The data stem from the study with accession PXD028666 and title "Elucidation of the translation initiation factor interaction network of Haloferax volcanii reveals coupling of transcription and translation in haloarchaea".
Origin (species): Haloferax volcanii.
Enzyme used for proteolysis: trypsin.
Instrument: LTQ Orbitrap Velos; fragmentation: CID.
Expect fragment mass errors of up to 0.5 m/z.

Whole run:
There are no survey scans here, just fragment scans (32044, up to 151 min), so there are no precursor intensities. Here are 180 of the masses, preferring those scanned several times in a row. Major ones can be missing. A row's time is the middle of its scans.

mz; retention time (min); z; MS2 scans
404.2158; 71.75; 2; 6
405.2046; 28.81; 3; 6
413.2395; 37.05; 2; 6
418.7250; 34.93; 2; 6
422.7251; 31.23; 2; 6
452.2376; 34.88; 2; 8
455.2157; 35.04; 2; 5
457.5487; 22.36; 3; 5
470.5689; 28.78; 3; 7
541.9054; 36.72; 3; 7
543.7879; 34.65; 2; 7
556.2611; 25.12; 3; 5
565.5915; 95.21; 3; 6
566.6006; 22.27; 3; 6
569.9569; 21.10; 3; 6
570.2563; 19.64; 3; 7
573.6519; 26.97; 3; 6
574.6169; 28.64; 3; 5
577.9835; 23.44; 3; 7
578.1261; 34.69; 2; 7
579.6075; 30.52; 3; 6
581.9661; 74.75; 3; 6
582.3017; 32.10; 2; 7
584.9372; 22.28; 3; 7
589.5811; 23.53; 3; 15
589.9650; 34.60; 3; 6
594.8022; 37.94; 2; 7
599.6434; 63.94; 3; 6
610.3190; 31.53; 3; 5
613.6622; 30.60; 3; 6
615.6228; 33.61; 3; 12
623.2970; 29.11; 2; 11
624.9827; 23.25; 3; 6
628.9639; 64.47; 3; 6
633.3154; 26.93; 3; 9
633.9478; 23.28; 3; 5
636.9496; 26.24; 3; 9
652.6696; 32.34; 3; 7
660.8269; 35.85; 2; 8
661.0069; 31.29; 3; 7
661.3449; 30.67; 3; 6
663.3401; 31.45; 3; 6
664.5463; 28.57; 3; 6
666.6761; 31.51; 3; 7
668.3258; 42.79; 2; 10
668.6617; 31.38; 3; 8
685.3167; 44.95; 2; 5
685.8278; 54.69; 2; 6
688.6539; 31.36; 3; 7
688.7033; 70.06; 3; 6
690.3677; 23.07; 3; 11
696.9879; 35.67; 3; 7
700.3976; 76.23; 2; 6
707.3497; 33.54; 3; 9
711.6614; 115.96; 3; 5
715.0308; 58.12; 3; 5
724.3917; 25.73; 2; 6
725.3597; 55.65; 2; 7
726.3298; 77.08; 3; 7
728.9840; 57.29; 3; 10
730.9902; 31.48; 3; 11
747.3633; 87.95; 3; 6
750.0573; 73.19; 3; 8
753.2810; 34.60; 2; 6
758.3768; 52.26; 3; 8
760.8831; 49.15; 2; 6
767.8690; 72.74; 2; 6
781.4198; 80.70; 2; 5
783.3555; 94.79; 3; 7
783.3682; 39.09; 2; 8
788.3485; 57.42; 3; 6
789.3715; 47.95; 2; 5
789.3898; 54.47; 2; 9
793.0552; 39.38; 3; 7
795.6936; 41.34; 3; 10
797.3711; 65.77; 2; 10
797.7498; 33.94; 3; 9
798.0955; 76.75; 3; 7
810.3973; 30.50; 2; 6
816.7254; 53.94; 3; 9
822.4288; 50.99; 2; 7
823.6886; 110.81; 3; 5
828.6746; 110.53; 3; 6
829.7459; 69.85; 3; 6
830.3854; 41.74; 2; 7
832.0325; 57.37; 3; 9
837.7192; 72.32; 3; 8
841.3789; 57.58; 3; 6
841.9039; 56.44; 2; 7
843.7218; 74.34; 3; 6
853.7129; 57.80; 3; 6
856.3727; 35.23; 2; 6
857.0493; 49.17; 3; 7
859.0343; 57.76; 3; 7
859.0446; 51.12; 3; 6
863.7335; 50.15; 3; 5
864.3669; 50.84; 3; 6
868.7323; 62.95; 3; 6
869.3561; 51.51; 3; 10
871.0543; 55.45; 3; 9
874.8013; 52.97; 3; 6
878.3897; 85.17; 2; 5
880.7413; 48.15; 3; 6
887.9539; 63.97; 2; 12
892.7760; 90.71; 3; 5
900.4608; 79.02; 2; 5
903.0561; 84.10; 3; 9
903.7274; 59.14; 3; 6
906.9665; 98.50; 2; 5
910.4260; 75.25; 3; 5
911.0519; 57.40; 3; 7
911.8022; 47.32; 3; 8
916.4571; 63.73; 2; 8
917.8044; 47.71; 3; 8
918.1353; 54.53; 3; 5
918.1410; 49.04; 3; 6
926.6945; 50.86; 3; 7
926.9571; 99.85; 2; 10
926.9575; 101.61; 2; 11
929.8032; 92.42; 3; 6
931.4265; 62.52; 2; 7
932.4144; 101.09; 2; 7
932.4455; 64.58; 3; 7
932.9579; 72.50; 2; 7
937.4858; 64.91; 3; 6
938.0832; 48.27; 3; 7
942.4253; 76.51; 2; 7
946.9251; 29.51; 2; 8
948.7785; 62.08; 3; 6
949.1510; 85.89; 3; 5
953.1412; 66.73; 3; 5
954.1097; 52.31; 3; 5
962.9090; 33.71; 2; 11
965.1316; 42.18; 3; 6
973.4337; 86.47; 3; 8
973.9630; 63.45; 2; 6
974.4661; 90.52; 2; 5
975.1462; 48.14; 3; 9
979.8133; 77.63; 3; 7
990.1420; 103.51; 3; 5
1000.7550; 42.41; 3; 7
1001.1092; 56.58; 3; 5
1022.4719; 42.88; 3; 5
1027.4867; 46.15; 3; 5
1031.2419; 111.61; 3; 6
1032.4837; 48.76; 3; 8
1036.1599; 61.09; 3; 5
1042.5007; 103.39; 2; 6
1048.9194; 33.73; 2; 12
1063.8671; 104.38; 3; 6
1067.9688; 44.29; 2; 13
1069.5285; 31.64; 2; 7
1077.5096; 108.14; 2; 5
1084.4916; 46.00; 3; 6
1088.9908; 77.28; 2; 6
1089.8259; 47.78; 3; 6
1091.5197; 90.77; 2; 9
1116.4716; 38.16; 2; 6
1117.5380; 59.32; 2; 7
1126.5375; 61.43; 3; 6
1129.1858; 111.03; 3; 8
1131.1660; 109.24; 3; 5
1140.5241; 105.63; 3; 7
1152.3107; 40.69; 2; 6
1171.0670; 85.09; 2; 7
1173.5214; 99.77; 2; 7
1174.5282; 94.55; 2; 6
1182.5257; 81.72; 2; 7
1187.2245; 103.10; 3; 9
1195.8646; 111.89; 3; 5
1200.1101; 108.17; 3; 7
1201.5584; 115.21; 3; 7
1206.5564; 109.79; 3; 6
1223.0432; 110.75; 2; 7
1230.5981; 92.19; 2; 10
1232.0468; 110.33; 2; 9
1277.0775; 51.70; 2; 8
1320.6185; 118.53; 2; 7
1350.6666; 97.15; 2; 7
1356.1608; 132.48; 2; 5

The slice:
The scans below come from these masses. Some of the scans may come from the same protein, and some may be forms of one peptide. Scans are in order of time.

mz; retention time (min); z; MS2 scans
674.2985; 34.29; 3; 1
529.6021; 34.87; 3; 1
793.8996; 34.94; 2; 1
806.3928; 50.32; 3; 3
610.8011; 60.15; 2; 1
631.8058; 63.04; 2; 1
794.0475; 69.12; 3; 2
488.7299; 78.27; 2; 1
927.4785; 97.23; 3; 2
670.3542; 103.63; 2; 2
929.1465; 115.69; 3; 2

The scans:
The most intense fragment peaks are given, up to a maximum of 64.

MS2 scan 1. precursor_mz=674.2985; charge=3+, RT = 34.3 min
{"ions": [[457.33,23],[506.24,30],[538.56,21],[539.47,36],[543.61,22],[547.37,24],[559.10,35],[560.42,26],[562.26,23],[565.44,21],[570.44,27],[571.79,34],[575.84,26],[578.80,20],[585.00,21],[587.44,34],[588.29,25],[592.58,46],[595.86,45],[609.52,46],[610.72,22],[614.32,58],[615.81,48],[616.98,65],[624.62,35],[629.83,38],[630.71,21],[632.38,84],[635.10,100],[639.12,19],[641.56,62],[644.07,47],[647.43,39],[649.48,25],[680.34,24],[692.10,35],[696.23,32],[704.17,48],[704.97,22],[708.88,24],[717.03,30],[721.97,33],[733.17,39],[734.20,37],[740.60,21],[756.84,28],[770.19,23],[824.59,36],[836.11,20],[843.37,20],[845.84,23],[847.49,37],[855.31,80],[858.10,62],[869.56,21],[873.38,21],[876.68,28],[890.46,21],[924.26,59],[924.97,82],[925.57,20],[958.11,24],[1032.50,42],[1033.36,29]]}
Best hit: none found

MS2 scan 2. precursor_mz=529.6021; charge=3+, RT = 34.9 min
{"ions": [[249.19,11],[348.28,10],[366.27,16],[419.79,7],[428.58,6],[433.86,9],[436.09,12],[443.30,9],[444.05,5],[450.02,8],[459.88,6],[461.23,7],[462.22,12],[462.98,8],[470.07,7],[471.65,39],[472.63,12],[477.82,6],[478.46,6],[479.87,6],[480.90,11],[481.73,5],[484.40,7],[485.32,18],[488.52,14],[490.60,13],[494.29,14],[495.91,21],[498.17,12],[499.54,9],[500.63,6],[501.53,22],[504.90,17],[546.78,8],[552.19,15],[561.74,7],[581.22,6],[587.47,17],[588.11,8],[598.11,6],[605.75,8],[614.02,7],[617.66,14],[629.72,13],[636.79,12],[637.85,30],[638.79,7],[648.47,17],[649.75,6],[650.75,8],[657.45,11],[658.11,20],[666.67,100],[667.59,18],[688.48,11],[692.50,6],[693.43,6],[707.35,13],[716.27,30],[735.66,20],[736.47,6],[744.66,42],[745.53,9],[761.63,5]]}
Best hit: VGVGTASNAHEAGFAAK - 99%
From: GTP cyclohydrolase III (gch3, A0A384KUS3)
Peaks accounted for:
y4: 436.09
y12++: 587.47
y13++: 637.85
y14++: 666.67
y15++: 716.27
y16++: 744.66
b6: 485.32

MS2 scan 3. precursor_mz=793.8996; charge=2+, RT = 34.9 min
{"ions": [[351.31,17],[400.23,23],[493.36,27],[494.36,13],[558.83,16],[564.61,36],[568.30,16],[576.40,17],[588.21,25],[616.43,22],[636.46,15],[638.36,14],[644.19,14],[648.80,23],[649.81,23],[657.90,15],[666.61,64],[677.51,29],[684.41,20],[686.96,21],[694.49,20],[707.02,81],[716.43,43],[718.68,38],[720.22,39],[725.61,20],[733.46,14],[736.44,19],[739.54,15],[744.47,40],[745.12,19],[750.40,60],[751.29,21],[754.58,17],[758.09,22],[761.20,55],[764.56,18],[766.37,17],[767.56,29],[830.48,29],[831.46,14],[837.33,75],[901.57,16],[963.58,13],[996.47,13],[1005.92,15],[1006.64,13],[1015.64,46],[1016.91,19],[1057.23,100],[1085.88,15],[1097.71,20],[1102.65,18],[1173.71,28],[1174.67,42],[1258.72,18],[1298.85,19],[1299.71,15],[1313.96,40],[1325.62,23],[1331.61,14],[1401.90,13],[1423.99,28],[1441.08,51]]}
Best hit: VGVGTASNAHEAGFAAK - 99%
From: GTP cyclohydrolase III (gch3, A0A384KUS3)
Peaks accounted for:
y5: 493.36
y6: 564.61
y8: 830.48
y9: 901.57
y10: 1015.64
y11: 1102.65
y12: 1173.71
y14: 1331.61
y14++: 666.61
y16++: 744.47
b14: 1298.85
b9-H2O: 739.54
b11-NH3: 1006.64
y8 isotope: 831.46
b14 isotope: 1299.71

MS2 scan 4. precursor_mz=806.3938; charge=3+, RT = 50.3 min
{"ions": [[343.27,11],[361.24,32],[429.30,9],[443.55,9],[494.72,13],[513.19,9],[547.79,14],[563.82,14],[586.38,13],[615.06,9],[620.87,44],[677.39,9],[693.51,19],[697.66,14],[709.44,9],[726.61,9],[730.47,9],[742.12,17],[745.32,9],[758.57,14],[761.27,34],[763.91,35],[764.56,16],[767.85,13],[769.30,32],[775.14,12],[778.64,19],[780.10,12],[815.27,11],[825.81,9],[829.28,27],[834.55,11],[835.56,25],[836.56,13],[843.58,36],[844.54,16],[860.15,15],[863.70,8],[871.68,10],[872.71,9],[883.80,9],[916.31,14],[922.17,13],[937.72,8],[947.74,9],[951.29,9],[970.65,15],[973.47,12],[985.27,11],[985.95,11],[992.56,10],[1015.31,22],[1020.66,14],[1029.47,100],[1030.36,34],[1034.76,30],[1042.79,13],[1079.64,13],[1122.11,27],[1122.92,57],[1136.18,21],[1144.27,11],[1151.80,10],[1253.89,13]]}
Best hit: VGSAQDGDRREVLSGETLADADR - 99%
From: GTP cyclohydrolase III (gch3, A0A384KUS3)
Peaks accounted for:
y3: 361.24
y7: 761.27
y17+++: 620.87
b8: 730.47
b11++: 586.38
b15++: 764.56
b16++: 829.28
b20++: 1029.47
y3-H2O: 343.27
b22++ or y21-H2O++: 1122.11

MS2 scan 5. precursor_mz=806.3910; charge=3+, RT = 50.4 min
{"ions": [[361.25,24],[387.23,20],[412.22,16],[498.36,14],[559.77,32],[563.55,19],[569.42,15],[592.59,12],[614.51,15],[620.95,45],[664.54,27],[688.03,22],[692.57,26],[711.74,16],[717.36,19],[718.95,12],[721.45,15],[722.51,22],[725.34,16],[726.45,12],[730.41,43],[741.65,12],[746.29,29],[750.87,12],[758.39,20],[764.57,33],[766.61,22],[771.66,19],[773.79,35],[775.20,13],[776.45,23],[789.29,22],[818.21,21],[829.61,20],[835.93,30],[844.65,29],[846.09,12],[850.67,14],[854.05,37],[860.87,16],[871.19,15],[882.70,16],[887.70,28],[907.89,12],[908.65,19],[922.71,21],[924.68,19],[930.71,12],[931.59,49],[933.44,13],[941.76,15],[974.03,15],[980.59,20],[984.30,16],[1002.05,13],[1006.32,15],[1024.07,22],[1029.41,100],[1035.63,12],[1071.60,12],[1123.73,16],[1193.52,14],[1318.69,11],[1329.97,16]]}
The same precursor as scan 4 and at about the same time. The peaks in common include that scan's b8, b15++, b20++, y3 and y17+++.
Best hit: VGSAQDGDRREVLSGETLADADR - 80% / other - 20%
From: GTP cyclohydrolase III (gch3, A0A384KUS3), if the peptide is right
Peaks accounted for:
y3: 361.25
y14++: 766.61
y15++: 844.65
y15+++: 563.55
y17++: 930.71
y17+++: 620.95
y22+++: 773.79
b8: 730.41
b13++: 692.57
b15++: 764.57
b20++: 1029.41

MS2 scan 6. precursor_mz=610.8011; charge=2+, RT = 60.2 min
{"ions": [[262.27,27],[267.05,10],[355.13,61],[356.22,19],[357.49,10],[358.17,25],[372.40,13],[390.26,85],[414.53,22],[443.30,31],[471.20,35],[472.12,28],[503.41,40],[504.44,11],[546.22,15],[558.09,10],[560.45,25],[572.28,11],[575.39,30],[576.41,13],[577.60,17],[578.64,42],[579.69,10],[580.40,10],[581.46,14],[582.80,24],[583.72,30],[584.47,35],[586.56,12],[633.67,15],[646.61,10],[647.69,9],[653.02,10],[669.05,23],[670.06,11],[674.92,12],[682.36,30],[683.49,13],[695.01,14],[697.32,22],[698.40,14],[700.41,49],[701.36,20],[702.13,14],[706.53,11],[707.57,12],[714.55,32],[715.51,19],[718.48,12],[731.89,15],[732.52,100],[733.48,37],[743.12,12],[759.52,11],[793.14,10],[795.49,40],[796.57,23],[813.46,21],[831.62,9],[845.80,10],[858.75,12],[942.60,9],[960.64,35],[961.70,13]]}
Best hit: EMDLQTLQSR - 99%
From: GTP cyclohydrolase III (gch3, A0A384KUS3)
Peaks accounted for:
y2: 262.27
y3: 390.26
y4: 503.41
y6: 732.52
y8: 960.64
b6: 718.48
b3-H2O: 358.17
b4-H2O: 471.20
b6-H2O: 700.41
b7-H2O: 813.46
y8-H2O or b8-NH3: 942.60
y4 isotope: 504.44
y6 isotope: 733.48
y8 isotope: 961.70

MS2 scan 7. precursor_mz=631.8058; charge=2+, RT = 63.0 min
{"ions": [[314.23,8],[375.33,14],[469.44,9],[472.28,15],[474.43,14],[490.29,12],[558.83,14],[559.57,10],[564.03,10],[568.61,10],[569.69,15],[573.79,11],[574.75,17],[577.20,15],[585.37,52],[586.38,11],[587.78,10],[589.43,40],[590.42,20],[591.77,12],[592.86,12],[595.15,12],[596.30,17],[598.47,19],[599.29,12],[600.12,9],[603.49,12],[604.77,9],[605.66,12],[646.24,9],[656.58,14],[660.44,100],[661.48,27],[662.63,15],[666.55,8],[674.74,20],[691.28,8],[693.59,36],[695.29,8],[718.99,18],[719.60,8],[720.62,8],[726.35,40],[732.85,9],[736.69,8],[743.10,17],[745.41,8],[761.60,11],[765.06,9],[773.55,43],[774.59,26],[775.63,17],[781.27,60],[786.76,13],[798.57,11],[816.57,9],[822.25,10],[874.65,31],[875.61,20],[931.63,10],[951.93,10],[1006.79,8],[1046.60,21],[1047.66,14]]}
Best hit: AGEMTIADVAER - 99%
From: Uncharacterized protein (JK351_17070, A0A8T5CHZ0)
Peaks accounted for:
y3: 375.33
y4: 474.43
y5: 589.43
y6: 660.44
y7: 773.55
y8: 874.65
b5: 490.29
b6: 603.49
b5-H2O: 472.28
b6-H2O: 585.37
b6-H2O isotope: 586.38
y5 isotope: 590.42
y6 isotope: 661.48
y7 isotope: 774.59
y8 isotope: 875.61

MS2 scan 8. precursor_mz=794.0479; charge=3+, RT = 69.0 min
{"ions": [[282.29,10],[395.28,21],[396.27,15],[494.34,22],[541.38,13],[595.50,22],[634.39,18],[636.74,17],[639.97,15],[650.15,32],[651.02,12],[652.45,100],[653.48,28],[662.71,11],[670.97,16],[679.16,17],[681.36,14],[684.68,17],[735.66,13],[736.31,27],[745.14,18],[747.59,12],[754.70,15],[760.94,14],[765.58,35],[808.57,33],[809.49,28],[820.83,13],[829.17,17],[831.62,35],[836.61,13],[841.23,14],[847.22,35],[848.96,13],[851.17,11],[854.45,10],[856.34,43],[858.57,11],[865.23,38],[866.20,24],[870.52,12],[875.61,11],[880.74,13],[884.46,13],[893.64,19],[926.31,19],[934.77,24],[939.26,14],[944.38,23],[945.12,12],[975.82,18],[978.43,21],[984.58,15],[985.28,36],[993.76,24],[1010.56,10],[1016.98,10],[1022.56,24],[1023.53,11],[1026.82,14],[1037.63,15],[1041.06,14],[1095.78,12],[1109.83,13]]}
Best hit: EAVGKEQDADDLSEQIGTVGYR - 90%
From: Uncharacterized protein (JK351_17070, A0A8T5CHZ0)
Peaks accounted for:
y3: 395.28
y4: 494.34
y5: 595.50
y6: 652.45
y7: 765.58
y9: 1022.56
y10: 1109.83
y19++: 1041.06
b12++: 636.74
b15++: 808.57
b16++: 865.23
b18++: 944.38
b19++: 993.76
y6-H2O: 634.39
b3-H2O: 282.29
y8 or b17++: 893.64
y6 isotope: 653.48
y9 isotope: 1023.53

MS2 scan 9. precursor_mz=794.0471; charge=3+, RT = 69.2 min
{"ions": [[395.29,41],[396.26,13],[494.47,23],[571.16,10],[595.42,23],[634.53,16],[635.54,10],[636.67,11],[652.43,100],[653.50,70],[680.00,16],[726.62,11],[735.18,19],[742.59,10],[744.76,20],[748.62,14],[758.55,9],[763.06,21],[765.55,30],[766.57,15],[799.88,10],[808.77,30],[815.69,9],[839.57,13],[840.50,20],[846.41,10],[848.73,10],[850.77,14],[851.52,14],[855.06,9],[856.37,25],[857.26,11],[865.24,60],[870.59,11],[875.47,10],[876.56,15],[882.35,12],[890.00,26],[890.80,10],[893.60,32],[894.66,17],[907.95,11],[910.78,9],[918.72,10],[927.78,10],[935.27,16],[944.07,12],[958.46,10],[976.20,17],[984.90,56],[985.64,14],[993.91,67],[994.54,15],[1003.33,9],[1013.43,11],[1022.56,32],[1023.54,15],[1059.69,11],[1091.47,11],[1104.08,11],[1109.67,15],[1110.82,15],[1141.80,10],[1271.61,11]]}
Same precursor as scan 8 and at about the same time. The peaks in common include scan 8's b19++, y3, y4, y5, y6, y7, y9 and y10.
Best hit: EAVGKEQDADDLSEQIGTVGYR - 99%
From: Uncharacterized protein (JK351_17070, A0A8T5CHZ0)
Peaks accounted for:
y3: 395.29
y4: 494.47
y5: 595.42
y6: 652.43
y7: 765.55
y8: 893.60
y9: 1022.56
y10: 1109.67
b7: 742.59
b12: 1271.61
b12++: 636.67
b13++: 680.00
b15++: 808.77
b16++: 865.24
b18++: 944.07
b19++: 993.91
y8-NH3: 876.56
b8-NH3: 840.50
y3 isotope: 396.26
y7 isotope: 766.57
y8 isotope: 894.66
y9 isotope: 1023.54

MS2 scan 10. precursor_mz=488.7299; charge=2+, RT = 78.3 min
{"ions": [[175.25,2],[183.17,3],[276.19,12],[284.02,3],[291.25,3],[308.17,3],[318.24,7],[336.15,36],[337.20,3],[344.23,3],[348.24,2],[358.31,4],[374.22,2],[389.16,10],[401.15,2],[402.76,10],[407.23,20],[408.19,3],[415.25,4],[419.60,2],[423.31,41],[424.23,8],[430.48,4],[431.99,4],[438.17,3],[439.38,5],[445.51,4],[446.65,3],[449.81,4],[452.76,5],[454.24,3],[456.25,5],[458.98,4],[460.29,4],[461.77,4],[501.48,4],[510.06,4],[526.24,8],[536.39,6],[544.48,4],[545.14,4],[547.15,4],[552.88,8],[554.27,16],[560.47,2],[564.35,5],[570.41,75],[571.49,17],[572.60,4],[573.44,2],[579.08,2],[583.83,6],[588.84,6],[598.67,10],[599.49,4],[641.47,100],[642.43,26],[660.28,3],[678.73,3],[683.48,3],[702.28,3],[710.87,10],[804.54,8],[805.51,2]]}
Best hit: DGYAFFTR - 99%
From: GTP cyclohydrolase III (gch3, A0A384KUS3)
Peaks accounted for:
y1: 175.25
y2: 276.19
y3: 423.31
y4: 570.41
y5: 641.47
y6: 804.54
y6++: 402.76
b3: 336.15
b4: 407.23
b5: 554.27
b3-H2O: 318.24
b4-H2O: 389.16
a3: 308.17
b4 isotope: 408.19
y3 isotope: 424.23
y4 isotope: 571.49
y5 isotope: 642.43
y6 isotope: 805.51

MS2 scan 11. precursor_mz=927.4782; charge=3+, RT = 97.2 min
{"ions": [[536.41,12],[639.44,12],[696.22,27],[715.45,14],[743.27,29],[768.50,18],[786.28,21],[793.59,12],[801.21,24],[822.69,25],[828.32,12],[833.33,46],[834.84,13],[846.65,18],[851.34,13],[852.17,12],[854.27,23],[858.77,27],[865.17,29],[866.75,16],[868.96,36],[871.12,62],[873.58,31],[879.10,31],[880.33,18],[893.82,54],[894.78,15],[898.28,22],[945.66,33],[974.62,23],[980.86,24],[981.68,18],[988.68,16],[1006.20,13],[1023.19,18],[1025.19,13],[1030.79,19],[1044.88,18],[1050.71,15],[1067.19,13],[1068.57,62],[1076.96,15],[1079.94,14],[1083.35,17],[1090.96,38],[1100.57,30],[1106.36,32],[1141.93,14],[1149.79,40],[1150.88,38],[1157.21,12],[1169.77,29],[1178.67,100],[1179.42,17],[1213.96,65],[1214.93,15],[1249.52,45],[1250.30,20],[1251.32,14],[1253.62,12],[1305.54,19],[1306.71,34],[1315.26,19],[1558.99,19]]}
Best hit: AVLAAGYSDEAVVRDALVSADTKATMR - 90%
From: 3-phosphoshikimate 1-carboxyvinyltransferase (aroA, A0A8T5CJT0)
Peaks accounted for:
y7: 822.69
y8: 893.82
y9: 980.86
y10: 1079.94
y21++: 1149.79
y23++: 1213.96
y24++: 1249.52
y24+++: 833.33
y25+++: 871.12
b11-H2O: 1030.79
y8 isotope: 894.78
y9 isotope: 981.68

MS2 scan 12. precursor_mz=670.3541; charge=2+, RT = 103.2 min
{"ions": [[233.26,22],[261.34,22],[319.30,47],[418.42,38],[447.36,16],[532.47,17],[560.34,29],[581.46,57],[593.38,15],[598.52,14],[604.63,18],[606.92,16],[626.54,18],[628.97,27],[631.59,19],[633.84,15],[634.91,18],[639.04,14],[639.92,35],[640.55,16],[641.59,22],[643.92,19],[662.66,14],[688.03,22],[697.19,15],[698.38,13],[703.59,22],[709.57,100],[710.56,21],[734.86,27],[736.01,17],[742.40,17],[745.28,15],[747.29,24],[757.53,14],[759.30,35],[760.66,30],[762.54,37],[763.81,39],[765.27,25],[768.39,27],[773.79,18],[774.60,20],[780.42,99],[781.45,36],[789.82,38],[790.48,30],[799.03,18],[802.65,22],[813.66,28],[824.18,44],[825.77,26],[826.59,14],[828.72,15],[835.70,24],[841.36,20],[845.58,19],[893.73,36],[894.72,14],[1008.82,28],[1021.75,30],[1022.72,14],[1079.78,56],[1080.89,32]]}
Best hit: LFADLAQYVGSR - 99%
From: GTP cyclohydrolase III (gch3, A0A384KUS3)
Peaks accounted for:
y3: 319.30
y4: 418.42
y5: 581.46
y6: 709.57
y7: 780.42
y8: 893.73
y9: 1008.82
y10: 1079.78
b2: 261.34
b4: 447.36
b5: 560.34
b6: 631.59
b9: 1021.75
a2: 233.26
a5: 532.47
y6 isotope: 710.56
y7 isotope: 781.45
y8 isotope: 894.72
b9 isotope: 1022.72
y10 isotope: 1080.89

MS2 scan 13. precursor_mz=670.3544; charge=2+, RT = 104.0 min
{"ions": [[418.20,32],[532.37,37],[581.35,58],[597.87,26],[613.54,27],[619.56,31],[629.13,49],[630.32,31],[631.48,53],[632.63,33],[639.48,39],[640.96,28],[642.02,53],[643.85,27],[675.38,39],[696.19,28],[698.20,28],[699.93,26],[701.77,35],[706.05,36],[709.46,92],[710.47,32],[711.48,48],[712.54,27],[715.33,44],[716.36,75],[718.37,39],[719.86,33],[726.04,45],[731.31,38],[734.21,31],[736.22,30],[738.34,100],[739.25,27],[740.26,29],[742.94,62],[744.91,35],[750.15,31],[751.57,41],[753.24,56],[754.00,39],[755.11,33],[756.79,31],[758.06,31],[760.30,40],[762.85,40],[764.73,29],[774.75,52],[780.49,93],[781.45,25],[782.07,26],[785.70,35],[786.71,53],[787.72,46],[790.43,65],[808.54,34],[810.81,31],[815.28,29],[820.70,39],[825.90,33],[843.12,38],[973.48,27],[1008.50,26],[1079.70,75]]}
The same precursor as scan 12. Recurring here: that scan's b6, y4, y5, y6, y7, y9 and y10.
Best hit: LFADLAQYVGSR - 90%
From: GTP cyclohydrolase III (gch3, A0A384KUS3)
Peaks accounted for:
y4: 418.20
y5: 581.35
y6: 709.46
y7: 780.49
y9: 1008.50
y10: 1079.70
b6: 631.48
y6 isotope: 710.47
y7 isotope: 781.45

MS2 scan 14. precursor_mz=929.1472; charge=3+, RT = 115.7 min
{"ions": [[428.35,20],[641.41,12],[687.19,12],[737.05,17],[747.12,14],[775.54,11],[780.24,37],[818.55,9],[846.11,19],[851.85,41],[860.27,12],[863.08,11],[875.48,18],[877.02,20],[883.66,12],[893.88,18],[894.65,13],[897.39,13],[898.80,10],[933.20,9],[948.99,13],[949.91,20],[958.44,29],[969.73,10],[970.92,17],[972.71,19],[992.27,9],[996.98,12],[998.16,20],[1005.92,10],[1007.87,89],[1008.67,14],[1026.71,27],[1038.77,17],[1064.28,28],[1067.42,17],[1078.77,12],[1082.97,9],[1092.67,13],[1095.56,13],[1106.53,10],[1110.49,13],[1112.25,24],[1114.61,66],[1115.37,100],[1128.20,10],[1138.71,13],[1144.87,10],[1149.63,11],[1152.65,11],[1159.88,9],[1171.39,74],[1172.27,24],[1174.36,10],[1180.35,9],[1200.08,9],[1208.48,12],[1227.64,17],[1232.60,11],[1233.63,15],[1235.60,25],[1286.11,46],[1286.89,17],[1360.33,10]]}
Best hit: TNTQLTLVQIDNYGPWTVTPDPRR - 99%
From: GTP cyclohydrolase III (gch3, A0A384KUS3)
Peaks accounted for:
y3: 428.35
y13++: 780.24
y15++: 893.88
y16++: 958.44
y17++: 1007.87
y18++: 1064.28
y19++: 1114.61
y20++: 1171.39
y22++: 1286.11
b11: 1227.64
b10-NH3: 1095.56
b6-H2O or y11++: 641.41

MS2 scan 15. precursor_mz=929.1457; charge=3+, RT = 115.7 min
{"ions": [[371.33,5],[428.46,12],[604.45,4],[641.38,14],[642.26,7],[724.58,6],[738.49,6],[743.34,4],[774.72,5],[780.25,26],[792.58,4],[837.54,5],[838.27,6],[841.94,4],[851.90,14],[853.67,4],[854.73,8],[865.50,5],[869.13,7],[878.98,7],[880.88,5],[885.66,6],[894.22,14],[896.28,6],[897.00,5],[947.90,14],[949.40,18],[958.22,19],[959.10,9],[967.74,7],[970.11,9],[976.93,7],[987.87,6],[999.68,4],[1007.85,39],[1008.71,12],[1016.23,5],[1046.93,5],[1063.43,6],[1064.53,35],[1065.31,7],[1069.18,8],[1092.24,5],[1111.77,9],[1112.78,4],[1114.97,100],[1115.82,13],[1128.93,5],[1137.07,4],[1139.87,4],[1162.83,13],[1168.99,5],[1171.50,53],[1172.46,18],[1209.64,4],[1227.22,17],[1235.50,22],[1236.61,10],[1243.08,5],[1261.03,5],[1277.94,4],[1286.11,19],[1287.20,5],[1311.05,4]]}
Same precursor as scan 14 and at about the same time. Shared peaks include that scan's y3, y13++, y15++, y16++, y17++, y19++, y20++ and y22++.
Best hit: TNTQLTLVQIDNYGPWTVTPDPRR - 99%
From: GTP cyclohydrolase III (gch3, A0A384KUS3)
Peaks accounted for:
y3: 428.46
y6++: 371.33
y13++: 780.25
y14++: 837.54
y15++: 894.22
y16++: 958.22
y17++: 1007.85
y19++: 1114.97
y20++: 1171.50
y21++: 1235.50
y22++: 1286.11
b9: 999.68
b11-H2O: 1209.64
b6-H2O or y11++: 641.38
y18++ or b19-H2O++: 1064.53

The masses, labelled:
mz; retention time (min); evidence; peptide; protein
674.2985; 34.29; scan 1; unlabelled; -
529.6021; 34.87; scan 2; VGVGTASNAHEAGFAAK; gch3
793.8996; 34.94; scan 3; VGVGTASNAHEAGFAAK; gch3
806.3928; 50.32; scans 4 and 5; VGSAQDGDRREVLSGETLADADR; gch3
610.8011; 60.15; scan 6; EMDLQTLQSR; gch3
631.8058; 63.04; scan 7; AGEMTIADVAER; Uncharacterized protein (A0A8T5CHZ0)
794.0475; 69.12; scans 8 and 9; EAVGKEQDADDLSEQIGTVGYR; Uncharacterized protein (A0A8T5CHZ0)
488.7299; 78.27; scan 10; DGYAFFTR; gch3
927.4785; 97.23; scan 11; AVLAAGYSDEAVVRDALVSADTKATMR; aroA
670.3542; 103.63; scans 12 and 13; LFADLAQYVGSR; gch3
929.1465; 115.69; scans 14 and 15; TNTQLTLVQIDNYGPWTVTPDPRR; gch3

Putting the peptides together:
- Scans 2, 3, 4, 6, 10, 12, 13, 14 and 15: 6 peptides of GTP cyclohydrolase III (gch3, A0A384KUS3). These scans cover residues 2-55, 110-132 and 220-236 of its 261 residues. Scan 5 may belong here too.
- Scans 7, 8 and 9: 2 peptides of Uncharacterized protein (JK351_17070, A0A8T5CHZ0). These scans cover residues 92-113 and 188-199 of its 256 residues.